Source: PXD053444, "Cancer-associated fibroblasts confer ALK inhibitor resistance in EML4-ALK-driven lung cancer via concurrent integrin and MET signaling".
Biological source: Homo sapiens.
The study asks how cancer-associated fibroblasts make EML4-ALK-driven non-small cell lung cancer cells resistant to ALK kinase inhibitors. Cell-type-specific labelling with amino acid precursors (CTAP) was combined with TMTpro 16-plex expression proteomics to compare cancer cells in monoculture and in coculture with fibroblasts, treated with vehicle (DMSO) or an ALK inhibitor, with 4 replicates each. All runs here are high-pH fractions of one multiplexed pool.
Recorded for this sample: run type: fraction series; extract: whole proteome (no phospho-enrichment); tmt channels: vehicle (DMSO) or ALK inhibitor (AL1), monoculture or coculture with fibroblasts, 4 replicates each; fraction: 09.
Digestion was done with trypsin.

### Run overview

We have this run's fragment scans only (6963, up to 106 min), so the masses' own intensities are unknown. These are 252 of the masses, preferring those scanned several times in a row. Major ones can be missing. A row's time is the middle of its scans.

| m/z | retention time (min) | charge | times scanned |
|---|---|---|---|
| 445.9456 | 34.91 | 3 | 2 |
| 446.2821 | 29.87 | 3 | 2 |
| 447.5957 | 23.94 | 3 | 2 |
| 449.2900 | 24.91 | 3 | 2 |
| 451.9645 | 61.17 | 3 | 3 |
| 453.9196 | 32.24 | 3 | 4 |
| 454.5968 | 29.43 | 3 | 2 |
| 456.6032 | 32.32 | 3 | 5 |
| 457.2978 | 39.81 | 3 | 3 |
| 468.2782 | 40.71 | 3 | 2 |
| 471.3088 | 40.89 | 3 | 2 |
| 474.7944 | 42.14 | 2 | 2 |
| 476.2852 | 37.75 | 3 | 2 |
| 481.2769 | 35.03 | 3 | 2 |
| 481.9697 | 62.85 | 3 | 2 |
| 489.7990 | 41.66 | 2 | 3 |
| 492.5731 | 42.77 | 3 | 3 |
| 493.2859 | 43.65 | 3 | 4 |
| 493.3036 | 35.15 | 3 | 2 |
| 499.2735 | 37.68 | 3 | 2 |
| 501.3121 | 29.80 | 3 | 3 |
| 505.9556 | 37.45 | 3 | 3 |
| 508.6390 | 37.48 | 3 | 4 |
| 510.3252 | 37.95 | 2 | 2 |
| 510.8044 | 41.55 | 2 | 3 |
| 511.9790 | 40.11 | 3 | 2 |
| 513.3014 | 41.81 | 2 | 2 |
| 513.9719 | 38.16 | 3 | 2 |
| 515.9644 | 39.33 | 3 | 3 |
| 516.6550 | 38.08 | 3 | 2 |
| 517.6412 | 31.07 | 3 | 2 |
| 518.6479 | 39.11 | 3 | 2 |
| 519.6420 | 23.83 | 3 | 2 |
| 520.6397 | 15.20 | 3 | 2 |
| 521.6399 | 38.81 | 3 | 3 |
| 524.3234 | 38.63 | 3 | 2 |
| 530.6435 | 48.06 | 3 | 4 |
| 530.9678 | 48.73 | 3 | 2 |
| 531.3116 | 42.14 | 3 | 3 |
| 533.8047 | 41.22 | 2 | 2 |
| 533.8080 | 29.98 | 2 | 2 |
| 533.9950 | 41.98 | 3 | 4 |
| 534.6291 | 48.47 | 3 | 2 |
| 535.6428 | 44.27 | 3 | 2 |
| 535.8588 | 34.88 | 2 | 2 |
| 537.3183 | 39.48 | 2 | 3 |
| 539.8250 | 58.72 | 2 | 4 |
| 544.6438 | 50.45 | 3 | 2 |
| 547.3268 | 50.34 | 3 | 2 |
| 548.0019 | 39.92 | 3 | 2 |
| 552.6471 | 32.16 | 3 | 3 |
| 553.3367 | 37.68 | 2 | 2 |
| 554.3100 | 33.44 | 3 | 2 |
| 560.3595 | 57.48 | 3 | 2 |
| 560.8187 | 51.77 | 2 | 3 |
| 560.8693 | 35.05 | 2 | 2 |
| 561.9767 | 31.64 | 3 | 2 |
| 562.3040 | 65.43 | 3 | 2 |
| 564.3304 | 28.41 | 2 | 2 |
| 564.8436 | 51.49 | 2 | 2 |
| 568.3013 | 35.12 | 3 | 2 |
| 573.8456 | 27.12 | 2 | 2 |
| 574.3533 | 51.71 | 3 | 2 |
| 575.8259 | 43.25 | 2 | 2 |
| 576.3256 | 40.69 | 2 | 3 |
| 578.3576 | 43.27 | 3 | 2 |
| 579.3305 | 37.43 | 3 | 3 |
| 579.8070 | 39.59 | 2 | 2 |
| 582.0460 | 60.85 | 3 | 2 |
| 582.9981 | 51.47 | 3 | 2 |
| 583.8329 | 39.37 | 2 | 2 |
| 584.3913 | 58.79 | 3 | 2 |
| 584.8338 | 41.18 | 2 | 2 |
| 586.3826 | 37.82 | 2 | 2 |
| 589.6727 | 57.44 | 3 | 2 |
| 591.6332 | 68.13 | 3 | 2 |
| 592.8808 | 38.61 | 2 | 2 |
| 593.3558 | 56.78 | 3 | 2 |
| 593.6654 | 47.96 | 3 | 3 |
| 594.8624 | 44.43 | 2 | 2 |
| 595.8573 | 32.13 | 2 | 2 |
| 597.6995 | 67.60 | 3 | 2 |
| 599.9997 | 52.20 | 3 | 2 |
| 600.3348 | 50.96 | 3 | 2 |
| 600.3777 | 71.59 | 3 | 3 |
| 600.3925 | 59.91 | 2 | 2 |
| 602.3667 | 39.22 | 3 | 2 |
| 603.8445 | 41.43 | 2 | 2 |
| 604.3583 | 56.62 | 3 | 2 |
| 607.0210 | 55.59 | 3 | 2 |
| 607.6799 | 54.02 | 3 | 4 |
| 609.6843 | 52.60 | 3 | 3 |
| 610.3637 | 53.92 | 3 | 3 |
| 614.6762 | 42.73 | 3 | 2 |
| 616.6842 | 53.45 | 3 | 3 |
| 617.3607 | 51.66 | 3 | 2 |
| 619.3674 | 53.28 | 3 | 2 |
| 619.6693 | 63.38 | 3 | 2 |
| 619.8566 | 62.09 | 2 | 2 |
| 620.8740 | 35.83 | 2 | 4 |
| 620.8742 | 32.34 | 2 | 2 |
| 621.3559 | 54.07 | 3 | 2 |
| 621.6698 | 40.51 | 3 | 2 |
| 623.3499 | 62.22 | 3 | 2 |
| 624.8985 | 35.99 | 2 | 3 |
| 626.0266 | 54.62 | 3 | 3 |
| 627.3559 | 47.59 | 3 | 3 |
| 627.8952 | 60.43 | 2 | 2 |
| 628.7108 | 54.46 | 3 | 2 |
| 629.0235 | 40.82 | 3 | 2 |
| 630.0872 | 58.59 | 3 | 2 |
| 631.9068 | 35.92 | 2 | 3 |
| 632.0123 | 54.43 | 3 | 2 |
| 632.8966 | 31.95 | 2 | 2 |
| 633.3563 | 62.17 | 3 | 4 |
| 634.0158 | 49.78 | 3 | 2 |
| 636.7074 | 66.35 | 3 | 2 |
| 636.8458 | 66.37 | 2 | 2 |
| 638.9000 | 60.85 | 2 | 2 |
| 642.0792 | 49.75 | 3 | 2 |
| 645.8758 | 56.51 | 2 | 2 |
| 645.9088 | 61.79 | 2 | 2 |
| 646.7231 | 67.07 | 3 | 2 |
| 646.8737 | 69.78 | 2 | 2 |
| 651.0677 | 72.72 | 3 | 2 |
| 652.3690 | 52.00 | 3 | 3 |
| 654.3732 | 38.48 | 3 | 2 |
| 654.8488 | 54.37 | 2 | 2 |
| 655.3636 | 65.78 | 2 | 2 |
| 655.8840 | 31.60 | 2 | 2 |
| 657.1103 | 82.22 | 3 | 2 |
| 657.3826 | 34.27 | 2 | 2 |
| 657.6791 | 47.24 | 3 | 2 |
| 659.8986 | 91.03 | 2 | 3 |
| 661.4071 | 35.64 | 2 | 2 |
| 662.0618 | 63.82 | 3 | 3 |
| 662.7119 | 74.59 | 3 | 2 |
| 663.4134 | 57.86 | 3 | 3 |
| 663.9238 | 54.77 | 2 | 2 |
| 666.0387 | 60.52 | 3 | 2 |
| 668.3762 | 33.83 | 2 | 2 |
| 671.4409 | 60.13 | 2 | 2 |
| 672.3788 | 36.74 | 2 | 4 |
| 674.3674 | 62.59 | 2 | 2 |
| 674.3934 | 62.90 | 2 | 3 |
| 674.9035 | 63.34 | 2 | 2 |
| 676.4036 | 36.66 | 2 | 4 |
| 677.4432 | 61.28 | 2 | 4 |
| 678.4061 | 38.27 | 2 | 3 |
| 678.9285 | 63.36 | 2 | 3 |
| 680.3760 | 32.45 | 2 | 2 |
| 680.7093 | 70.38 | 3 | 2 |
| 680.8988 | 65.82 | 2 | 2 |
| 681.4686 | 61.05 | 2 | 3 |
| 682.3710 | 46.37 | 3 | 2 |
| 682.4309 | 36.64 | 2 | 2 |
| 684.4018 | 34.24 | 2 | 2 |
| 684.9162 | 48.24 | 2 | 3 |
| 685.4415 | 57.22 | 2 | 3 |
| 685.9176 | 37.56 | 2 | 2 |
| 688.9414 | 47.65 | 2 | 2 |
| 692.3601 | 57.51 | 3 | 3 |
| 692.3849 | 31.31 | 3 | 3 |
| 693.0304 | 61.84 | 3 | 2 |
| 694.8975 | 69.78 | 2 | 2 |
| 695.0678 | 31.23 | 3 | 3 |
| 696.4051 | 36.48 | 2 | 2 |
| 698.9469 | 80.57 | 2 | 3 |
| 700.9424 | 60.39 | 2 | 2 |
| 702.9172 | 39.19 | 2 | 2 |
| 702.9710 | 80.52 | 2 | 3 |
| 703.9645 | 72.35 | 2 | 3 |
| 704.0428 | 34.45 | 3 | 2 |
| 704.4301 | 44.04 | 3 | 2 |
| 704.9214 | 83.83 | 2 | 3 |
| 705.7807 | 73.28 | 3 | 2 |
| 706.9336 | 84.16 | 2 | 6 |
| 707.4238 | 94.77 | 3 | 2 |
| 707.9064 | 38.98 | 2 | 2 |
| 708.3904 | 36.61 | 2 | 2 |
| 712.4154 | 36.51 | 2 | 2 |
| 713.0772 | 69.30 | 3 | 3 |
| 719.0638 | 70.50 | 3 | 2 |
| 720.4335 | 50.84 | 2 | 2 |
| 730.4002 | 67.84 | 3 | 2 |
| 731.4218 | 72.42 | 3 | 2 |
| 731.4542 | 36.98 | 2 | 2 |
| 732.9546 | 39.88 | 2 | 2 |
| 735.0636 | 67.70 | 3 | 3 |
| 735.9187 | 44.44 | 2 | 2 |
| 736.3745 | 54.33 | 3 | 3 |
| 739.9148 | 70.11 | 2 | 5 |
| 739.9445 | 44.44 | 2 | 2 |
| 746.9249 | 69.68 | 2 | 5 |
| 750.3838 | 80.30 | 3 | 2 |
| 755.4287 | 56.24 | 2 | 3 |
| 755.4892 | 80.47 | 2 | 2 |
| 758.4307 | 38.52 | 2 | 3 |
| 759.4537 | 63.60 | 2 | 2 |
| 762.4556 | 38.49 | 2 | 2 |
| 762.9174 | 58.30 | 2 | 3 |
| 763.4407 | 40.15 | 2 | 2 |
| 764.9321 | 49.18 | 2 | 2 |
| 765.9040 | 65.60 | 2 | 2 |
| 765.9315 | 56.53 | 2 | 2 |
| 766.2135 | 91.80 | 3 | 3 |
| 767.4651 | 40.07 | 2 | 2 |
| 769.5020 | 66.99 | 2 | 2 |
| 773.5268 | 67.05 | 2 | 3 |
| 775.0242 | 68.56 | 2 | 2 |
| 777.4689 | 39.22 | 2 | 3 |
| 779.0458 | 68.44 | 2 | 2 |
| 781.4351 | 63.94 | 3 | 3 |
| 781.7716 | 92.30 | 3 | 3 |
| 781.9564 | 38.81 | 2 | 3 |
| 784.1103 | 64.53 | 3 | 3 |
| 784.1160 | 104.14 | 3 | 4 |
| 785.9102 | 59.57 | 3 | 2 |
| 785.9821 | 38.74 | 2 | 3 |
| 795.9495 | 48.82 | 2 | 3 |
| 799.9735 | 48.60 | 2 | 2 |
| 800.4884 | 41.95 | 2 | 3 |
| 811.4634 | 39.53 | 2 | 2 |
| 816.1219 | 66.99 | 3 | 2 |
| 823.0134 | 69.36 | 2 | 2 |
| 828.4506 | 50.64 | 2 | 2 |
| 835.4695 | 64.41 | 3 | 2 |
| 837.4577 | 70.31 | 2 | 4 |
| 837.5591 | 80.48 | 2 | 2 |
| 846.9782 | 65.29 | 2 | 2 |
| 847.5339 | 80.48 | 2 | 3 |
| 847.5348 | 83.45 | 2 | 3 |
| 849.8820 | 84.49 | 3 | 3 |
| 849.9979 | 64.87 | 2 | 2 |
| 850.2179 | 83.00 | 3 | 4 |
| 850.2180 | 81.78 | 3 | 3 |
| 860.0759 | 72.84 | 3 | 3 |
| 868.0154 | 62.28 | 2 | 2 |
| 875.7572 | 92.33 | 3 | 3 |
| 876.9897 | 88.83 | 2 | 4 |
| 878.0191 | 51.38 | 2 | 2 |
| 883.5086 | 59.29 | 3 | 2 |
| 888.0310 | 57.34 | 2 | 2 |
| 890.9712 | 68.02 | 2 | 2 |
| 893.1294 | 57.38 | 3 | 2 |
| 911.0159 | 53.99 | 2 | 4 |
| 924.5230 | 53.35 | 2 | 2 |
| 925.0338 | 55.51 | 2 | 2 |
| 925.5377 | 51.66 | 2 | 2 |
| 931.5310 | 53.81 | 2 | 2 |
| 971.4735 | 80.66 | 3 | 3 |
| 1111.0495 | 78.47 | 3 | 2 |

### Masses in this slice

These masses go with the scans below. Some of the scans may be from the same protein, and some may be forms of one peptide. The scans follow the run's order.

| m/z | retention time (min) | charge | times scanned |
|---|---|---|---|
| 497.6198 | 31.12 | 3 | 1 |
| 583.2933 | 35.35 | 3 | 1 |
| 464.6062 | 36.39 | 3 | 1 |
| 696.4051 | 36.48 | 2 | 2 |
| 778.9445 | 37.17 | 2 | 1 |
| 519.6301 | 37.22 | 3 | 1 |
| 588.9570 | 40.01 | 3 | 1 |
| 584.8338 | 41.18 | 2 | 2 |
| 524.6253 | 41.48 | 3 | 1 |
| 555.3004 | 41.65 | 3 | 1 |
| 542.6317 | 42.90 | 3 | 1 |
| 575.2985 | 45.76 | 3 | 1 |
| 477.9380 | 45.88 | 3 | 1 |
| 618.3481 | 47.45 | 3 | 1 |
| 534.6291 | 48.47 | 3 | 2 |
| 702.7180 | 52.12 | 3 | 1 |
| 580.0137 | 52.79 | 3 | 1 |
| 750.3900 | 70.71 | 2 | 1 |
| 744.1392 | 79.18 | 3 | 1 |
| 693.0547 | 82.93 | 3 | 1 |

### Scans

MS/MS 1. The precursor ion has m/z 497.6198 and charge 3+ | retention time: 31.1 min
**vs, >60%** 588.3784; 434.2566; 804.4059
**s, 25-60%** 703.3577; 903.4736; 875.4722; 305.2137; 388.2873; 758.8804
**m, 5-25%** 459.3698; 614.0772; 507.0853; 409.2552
Candidate: (+304.21)-EPGDTVHK(+304.21)
Estimated confidence: probable
Other contenders: nothing close
Protein: p21-activated protein kinase-interacting protein 1 (PAK1IP1, Q9NWT1)
Peak assignments:
whole tag 305.2137
b1 434.2566
y2 588.3784
b4 703.3577
b5 804.4059
b6 903.4736

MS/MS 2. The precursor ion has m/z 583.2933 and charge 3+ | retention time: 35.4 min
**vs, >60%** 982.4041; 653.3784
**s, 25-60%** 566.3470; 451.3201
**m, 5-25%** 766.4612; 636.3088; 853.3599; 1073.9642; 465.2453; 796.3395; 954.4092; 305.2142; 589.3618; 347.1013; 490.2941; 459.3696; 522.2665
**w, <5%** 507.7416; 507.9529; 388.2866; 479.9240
Candidate: (+304.21)-C(+57.02)GNC(+57.02)GEISDK(+304.21)
Estimated confidence: secure
Other contenders: nothing close
Protein: CXXC motif containing zinc binding protein (CZIB, Q9NWV4)
Peak assignments:
whole tag 305.2142
int(C(+57.02)GE) 347.1013
y1 451.3201
b1 465.2453
b2 522.2665
y2 566.3470
b3 636.3088
y3 653.3784
y4 766.4612
b4 796.3395
b5 853.3599
a6 954.4092
b6 982.4041

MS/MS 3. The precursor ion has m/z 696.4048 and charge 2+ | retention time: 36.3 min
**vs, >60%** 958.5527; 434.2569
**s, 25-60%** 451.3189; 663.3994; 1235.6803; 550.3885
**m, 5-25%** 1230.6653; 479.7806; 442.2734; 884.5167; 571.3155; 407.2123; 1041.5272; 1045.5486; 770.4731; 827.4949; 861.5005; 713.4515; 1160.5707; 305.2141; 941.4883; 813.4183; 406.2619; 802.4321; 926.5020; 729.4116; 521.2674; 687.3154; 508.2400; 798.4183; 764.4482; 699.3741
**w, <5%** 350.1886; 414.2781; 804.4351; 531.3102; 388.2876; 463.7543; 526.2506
Candidate: (+304.21)-EPPTPDK(+304.21)
Estimated confidence: secure
Other contenders: nothing close
Protein: Protein ERGIC-53 (LMAN1, P49257)
Peak assignments:
whole tag 305.2141
a1 406.2619
b1 434.2569
y1 451.3189
y6^2 479.7806
int(PPTPD) 508.2400
b2 531.3102
y3 663.3994
b4 729.4116
y4 764.4482
y5 861.5005
b6 941.4883
y6 958.5527

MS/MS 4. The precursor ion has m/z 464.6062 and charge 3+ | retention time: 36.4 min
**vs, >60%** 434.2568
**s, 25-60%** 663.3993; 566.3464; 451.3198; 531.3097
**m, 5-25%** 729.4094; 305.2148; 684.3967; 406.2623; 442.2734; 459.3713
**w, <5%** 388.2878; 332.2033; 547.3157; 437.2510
The same neutral mass as scan 3, at another charge and at about the same time. The peaks in common include that scan's b1, b2, b4, y1 and y3.
Candidate: (+304.21)-EPPTPDK(+304.21)
Estimated confidence: secure
Other contenders: nothing close
Protein: Protein ERGIC-53 (LMAN1, P49257)
Peak assignments:
whole tag 305.2148
y3^2 332.2033
a1 406.2623
b1 434.2568
y1 451.3198
b2 531.3097
y2 566.3464
y3 663.3993
b4 729.4094

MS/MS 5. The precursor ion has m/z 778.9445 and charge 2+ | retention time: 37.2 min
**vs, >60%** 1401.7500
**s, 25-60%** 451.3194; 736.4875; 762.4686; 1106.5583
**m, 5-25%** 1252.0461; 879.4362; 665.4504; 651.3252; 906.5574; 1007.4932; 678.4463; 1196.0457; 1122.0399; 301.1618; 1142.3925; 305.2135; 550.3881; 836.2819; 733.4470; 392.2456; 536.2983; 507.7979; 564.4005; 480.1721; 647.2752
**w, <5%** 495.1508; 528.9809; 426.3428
Candidate: (+304.21)-SGSDEVQVK(+304.21)
Estimated confidence: secure
Other contenders: nothing close
Protein: Complement C3 (C3, Q2UVX4, Bos taurus), a common contaminant
Peak assignments:
whole tag 305.2135
b1 392.2456
y1 451.3194
b3 536.2983
y2 550.3881
b4 651.3252
y3 678.4463
b6 879.4362
y5 906.5574
b7 1007.4932
b8 1106.5583

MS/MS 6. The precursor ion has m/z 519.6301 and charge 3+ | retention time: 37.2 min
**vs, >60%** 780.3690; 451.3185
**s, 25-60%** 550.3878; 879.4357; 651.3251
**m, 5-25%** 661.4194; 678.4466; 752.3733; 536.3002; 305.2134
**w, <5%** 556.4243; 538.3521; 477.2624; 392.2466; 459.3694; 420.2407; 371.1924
The same neutral mass as scan 5, at another charge and at about the same time. Recurring here: that scan's b1, b3, b4, b6, y1, y2 and y3.
Candidate: (+304.21)-SGSDEVQVK(+304.21)
Estimated confidence: secure
Other contenders: nothing close
Protein: Complement C3 (C3, Q2UVX4, Bos taurus), a common contaminant
Peak assignments:
whole tag 305.2134
b1 392.2466
y1 451.3185
b3 536.3002
y2 550.3878
b4 651.3251
y3-NH3 661.4194
y3 678.4466
a5 752.3733
b5 780.3690
b6 879.4357

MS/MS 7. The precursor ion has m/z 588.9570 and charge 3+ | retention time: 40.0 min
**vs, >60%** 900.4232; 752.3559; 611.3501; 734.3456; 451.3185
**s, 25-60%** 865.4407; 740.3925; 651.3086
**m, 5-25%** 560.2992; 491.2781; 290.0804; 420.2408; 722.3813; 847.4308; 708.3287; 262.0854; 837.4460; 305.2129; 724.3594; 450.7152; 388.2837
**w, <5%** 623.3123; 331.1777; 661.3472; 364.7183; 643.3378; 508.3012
Candidate: (+304.21)-DAC(+57.02)TIC(+57.02)EC(+57.02)K(+304.21)
Estimated confidence: secure
Other contenders: nothing close
Protein: Peroxidasin homolog (PXDN, Q92626)
Peak assignments:
int(C(+57.02)T) 262.0854
int(C(+57.02)E) 290.0804
whole tag 305.2129
b1 420.2408
y4^2 450.7152
y1 451.3185
b2 491.2781
y2 611.3501
a3 623.3123
b3 651.3086
y3-H2O 722.3813
a4 724.3594
b4-H2O 734.3456
y3 740.3925
b4 752.3559
a5 837.4460
b5-H2O 847.4308
b5 865.4407
y4 900.4232

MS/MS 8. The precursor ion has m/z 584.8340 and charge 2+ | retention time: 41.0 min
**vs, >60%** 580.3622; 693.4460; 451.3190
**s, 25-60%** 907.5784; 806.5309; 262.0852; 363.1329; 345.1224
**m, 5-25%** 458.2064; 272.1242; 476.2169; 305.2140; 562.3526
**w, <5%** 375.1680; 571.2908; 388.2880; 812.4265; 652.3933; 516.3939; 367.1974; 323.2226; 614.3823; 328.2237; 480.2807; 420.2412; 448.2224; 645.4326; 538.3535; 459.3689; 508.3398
Candidate: TC(+57.02)TLLEK(+304.21)
Estimated confidence: secure
Other contenders: nothing close
Protein: Aspartyl/asparaginyl beta-hydroxylase (ASPH, Q12797)
Peak assignments:
b2 262.0852
whole tag 305.2140
int(TLL) 328.2237
b3-H2O 345.1224
b3 363.1329
int(C(+57.02)TL) 375.1680
a4 448.2224
y1 451.3190
b4-H2O 458.2064
b4 476.2169
y2-H2O 562.3526
b5-H2O 571.2908
y2 580.3622
y3 693.4460
y4 806.5309
y5 907.5784

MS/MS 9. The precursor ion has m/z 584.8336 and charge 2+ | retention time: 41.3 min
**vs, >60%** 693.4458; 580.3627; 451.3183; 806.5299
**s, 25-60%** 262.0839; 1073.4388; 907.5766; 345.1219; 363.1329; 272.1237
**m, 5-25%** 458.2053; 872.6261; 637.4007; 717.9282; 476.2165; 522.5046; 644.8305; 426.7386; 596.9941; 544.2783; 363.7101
The same precursor as scan 8 and at about the same time. The peaks in common include scan 8's b2, b3, b4, y1, y2, y3, y4 and y5.
Candidate: TC(+57.02)TLLEK(+304.21)
Estimated confidence: secure
Other contenders: nothing close
Protein: Aspartyl/asparaginyl beta-hydroxylase (ASPH, Q12797)
Peak assignments:
b2 262.0839
b3-H2O 345.1219
b3 363.1329
y1 451.3183
b4-H2O 458.2053
b4 476.2165
y2 580.3627
y3 693.4458
y4 806.5299
y5 907.5766

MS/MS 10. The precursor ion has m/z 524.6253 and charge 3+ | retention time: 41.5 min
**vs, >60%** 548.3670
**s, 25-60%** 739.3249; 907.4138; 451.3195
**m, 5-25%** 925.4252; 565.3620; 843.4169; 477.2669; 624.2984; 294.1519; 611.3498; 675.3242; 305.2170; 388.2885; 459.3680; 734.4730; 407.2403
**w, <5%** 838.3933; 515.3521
Candidate: (+304.21)-GDM(+15.99)DVSVPK(+304.21)
Estimated confidence: secure
Other contenders: nothing close
Protein: Neuroblast differentiation-associated protein AHNAK (AHNAK, Q09666)
Peak assignments:
whole tag 305.2170
y1 451.3195
b2 477.2669
y2 548.3670
b3 624.2984
b4-CH4SO 675.3242
y4 734.4730
b4 739.3249
b5 838.3933
b6-H2O 907.4138
b6 925.4252

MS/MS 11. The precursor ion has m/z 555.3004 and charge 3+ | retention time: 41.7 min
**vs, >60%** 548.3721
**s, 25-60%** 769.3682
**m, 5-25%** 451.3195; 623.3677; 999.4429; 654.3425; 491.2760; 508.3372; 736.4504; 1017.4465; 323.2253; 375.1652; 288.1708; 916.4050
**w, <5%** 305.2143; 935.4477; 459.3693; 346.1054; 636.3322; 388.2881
Candidate: (+304.21)-GEYDM(+15.99)TVPK(+304.21)
Estimated confidence: secure
Other contenders: nothing close
Protein: Neuroblast differentiation-associated protein AHNAK (AHNAK, Q09666)
Peak assignments:
whole tag 305.2143
y1 451.3195
b2 491.2760
y2 548.3721
b3-H2O 636.3322
b3 654.3425
b4 769.3682
b5 916.4050
b6-H2O 999.4429
b6 1017.4465

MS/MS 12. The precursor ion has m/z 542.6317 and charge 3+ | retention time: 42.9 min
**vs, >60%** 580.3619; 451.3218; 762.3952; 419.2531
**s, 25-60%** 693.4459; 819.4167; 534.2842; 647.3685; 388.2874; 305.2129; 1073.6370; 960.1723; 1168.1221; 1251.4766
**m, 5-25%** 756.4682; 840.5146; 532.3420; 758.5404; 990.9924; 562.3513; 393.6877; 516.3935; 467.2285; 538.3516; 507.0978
Candidate: (+304.21)-NDHDFLEK(+304.21)
Estimated confidence: secure
Other contenders: nothing close
Protein: StAR-related lipid transfer protein 13 (STARD13, Q9Y3M8)
Peak assignments:
whole tag 305.2129
b4^2 393.6877
b1 419.2531
y1 451.3218
b2 534.2842
y2-H2O 562.3513
y2 580.3619
y3 693.4459
y4 840.5146

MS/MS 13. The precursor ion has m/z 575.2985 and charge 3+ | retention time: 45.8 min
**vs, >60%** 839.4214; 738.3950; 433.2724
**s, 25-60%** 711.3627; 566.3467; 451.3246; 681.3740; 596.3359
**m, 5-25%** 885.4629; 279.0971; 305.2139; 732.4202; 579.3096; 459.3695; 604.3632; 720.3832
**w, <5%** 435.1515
Candidate: (+304.21)-QYDQFGDDK(+304.21)
Estimated confidence: secure
Other contenders: nothing close
Protein: DnaJ homolog subfamily B member 12 (DNAJB12, Q9NXW2)
Peak assignments:
int(YD) 279.0971
whole tag 305.2139
b1 433.2724
int(FGDD) 435.1515
y1 451.3246
y2 566.3467
b2-NH3 579.3096
b2 596.3359
y3 681.3740
b3 711.3627
y4-H2O 720.3832
y4 738.3950
b4 839.4214
y5 885.4629

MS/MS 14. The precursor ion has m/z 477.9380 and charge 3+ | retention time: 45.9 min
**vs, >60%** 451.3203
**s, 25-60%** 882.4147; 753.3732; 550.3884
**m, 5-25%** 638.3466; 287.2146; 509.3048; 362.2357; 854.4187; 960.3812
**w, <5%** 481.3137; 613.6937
Candidate: (+304.21)-GFEDEVK(+304.21)
Estimated confidence: secure
Other contenders: nothing close
Protein: eIF5-mimic protein 2 (BZW1, Q7L1Q6)
Peak assignments:
b1 362.2357
y1 451.3203
a2 481.3137
b2 509.3048
y2 550.3884
b3 638.3466
b4 753.3732
a5 854.4187
b5 882.4147

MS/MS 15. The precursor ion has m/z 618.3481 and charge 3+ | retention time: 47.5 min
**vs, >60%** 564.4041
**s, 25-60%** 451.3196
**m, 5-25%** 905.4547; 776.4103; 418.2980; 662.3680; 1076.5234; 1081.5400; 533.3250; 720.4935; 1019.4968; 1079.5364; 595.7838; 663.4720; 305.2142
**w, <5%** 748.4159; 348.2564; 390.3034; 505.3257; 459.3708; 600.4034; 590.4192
Candidate: (+304.21)-IDENENNGVLK(+304.21)
Estimated confidence: secure
Other contenders: nothing close
Protein: DDB1- and CUL4-associated factor 8 (DCAF8, Q5TAQ9)
Peak assignments:
whole tag 305.2142
a1 390.3034
b1 418.2980
y1 451.3196
a2 505.3257
b2 533.3250
y2 564.4041
b3 662.3680
y3 663.4720
y4 720.4935
a4 748.4159
b4 776.4103
b5 905.4547
b6 1019.4968

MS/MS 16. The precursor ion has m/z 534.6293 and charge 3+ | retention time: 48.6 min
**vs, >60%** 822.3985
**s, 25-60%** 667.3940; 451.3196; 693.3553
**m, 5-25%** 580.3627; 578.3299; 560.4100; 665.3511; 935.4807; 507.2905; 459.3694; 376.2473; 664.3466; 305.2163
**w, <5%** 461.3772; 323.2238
Candidate: (+304.21)-AMADELSEK(+304.21)
Estimated confidence: secure
Other contenders: nothing close
Protein: Caveolin-1 (CAV1, Q03135)
Peak assignments:
whole tag 305.2163
b1 376.2473
y1 451.3196
b2 507.2905
b3 578.3299
y2 580.3627
y3 667.3940
b4 693.3553
b5 822.3985
b6 935.4807

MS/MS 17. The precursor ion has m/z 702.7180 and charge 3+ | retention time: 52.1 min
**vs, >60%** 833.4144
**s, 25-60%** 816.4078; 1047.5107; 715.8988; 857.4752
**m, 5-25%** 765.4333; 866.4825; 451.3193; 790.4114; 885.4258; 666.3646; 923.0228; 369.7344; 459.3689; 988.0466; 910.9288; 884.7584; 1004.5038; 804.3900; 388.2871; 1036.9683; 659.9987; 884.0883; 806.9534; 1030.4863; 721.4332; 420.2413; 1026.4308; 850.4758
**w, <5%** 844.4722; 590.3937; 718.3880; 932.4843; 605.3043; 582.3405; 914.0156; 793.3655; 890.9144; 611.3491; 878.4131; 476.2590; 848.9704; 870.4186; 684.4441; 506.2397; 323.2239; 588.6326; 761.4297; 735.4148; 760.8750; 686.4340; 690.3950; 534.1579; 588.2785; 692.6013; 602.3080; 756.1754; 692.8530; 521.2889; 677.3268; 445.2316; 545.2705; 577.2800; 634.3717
Candidate: (+304.21)-DTLTSRPAQGVVTTLEN
Estimated confidence: secure
Other contenders: nothing close
Protein: Fibronectin (FN1, P02751)
Peak assignments:
b1 420.2413
int(TTLE) 445.2316
b2 521.2889
y5 577.2800
b3 634.3717
b10^2 666.3646
b11^2 715.8988
b4 735.4148
b12^2 765.4333
b13-H2O^2 806.9534
b14-H2O^2 857.4752
b14^2 866.4825
b15-H2O^2 914.0156
b15^2 923.0228

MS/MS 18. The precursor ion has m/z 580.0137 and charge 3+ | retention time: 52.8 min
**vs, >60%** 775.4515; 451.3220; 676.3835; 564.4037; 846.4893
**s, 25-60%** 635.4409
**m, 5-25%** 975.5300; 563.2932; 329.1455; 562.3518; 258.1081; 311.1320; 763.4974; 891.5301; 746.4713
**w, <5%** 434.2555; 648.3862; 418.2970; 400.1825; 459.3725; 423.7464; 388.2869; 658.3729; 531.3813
Candidate: (+304.21)-EELVAEQAIK(+304.21)
Estimated confidence: uncertain
Other contenders: (+304.21)-EELVAEQALK(+304.21) (uncertain)
The I/L forms fit the peaks equally well.
Protein: eIF5-mimic protein 2 (BZW1, Q7L1Q6) (or a close relative)
Peak assignments, assuming the first:
int(EQ) 258.1081
int(AEQ-H2O) 311.1320
int(AEQ) 329.1455
int(AEQA) 400.1825
b1 434.2555
y1 451.3220
y2 564.4037
y3 635.4409
a3 648.3862
b3-H2O 658.3729
b3 676.3835
y4-NH3 746.4713
y4 763.4974
b4 775.4515
b5 846.4893
b6 975.5300

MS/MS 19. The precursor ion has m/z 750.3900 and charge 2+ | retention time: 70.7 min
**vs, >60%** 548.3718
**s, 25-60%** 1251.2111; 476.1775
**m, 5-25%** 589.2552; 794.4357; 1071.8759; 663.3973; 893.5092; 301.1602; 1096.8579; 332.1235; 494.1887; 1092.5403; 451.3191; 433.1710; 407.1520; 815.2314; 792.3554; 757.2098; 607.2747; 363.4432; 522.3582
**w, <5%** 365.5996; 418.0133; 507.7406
Candidate: no peptide assigned

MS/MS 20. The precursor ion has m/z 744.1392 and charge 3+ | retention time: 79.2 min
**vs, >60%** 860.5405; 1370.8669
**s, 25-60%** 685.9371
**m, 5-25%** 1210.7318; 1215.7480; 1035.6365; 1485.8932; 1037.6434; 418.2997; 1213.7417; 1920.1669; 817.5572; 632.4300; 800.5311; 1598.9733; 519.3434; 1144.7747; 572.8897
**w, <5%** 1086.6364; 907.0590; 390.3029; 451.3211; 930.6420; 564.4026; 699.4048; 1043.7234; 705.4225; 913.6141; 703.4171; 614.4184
Candidate: (+304.21)-LTLIDPETLLPRLK(+304.21)
Estimated confidence: secure
Other contenders: nothing close
Protein: Cullin-associated NEDD8-dissociated protein 1 (CAND1, Q86VP6)
Peak assignments:
a1 390.3029
b1 418.2997
y1 451.3211
b2 519.3434
y2 564.4026
y7^2 572.8897
b3-H2O 614.4184
b3 632.4300
y9^2 685.9371
y4-NH3 800.5311
y4 817.5572
b5 860.5405
y13^2 907.0590
y5-NH3 913.6141
y5 930.6420
y6 1043.7234
b7 1086.6364
y7 1144.7747
y9 1370.8669
y10 1485.8932
y11 1598.9733

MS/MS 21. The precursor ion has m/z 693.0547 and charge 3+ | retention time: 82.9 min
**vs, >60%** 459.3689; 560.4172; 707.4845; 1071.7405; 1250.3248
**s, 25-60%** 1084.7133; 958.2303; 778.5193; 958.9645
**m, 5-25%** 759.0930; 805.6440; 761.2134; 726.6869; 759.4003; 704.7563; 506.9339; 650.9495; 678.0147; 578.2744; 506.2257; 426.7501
Candidate: no reliable match

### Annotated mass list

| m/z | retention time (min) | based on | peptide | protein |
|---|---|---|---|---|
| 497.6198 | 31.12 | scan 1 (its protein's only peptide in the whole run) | (+304.21)-EPGDTVHK(+304.21) | PAK1IP1 (rests on one peptide) |
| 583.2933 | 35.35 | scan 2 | (+304.21)-C(+57.02)GNC(+57.02)GEISDK(+304.21) | CZIB |
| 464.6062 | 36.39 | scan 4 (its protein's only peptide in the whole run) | (+304.21)-EPPTPDK(+304.21) | LMAN1 (rests on one peptide) |
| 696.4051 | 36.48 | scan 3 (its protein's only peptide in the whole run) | (+304.21)-EPPTPDK(+304.21) | LMAN1 (rests on one peptide) |
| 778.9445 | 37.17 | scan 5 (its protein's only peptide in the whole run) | (+304.21)-SGSDEVQVK(+304.21) | C3 of Bos taurus, a contaminant (rests on one peptide) |
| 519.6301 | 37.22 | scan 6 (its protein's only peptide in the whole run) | (+304.21)-SGSDEVQVK(+304.21) | C3 of Bos taurus, a contaminant (rests on one peptide) |
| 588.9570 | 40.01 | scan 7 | (+304.21)-DAC(+57.02)TIC(+57.02)EC(+57.02)K(+304.21) | PXDN |
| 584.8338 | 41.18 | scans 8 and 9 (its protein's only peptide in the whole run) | TC(+57.02)TLLEK(+304.21) | ASPH (rests on one peptide) |
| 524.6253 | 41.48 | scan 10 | (+304.21)-GDM(+15.99)DVSVPK(+304.21) | AHNAK |
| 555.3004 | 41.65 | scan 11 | (+304.21)-GEYDM(+15.99)TVPK(+304.21) | AHNAK |
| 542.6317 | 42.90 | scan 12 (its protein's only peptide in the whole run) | (+304.21)-NDHDFLEK(+304.21) | STARD13 (rests on one peptide) |
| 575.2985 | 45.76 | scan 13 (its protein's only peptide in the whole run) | (+304.21)-QYDQFGDDK(+304.21) | DNAJB12 (rests on one peptide) |
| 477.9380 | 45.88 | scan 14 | (+304.21)-GFEDEVK(+304.21) | BZW1 |
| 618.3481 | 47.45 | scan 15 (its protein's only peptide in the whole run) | (+304.21)-IDENENNGVLK(+304.21) | DCAF8 (rests on one peptide) |
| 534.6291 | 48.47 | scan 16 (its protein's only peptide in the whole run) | (+304.21)-AMADELSEK(+304.21) | CAV1 (rests on one peptide) |
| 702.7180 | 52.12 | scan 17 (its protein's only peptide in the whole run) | (+304.21)-DTLTSRPAQGVVTTLEN | FN1 (rests on one peptide) |
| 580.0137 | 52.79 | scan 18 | (+304.21)-EELVAEQAIK(+304.21) (I or L uncertain) | BZW1 (or a close relative) |
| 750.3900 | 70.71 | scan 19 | unlabelled | - |
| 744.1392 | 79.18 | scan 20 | (+304.21)-LTLIDPETLLPRLK(+304.21) | CAND1 |
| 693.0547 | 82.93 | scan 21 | unlabelled | - |

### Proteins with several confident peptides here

- Scans 10 and 11: 2 peptides of Neuroblast differentiation-associated protein AHNAK (AHNAK, Q09666). These scans cover residues 962-970 and 1669-1677 of its 5890 residues.
- Scans 14 and 18: 2 peptides of eIF5-mimic protein 2 (BZW1, Q7L1Q6). These scans cover residues 127-133 and 310-319 of its 419 residues. 1 of the peptides could also come from a close relative.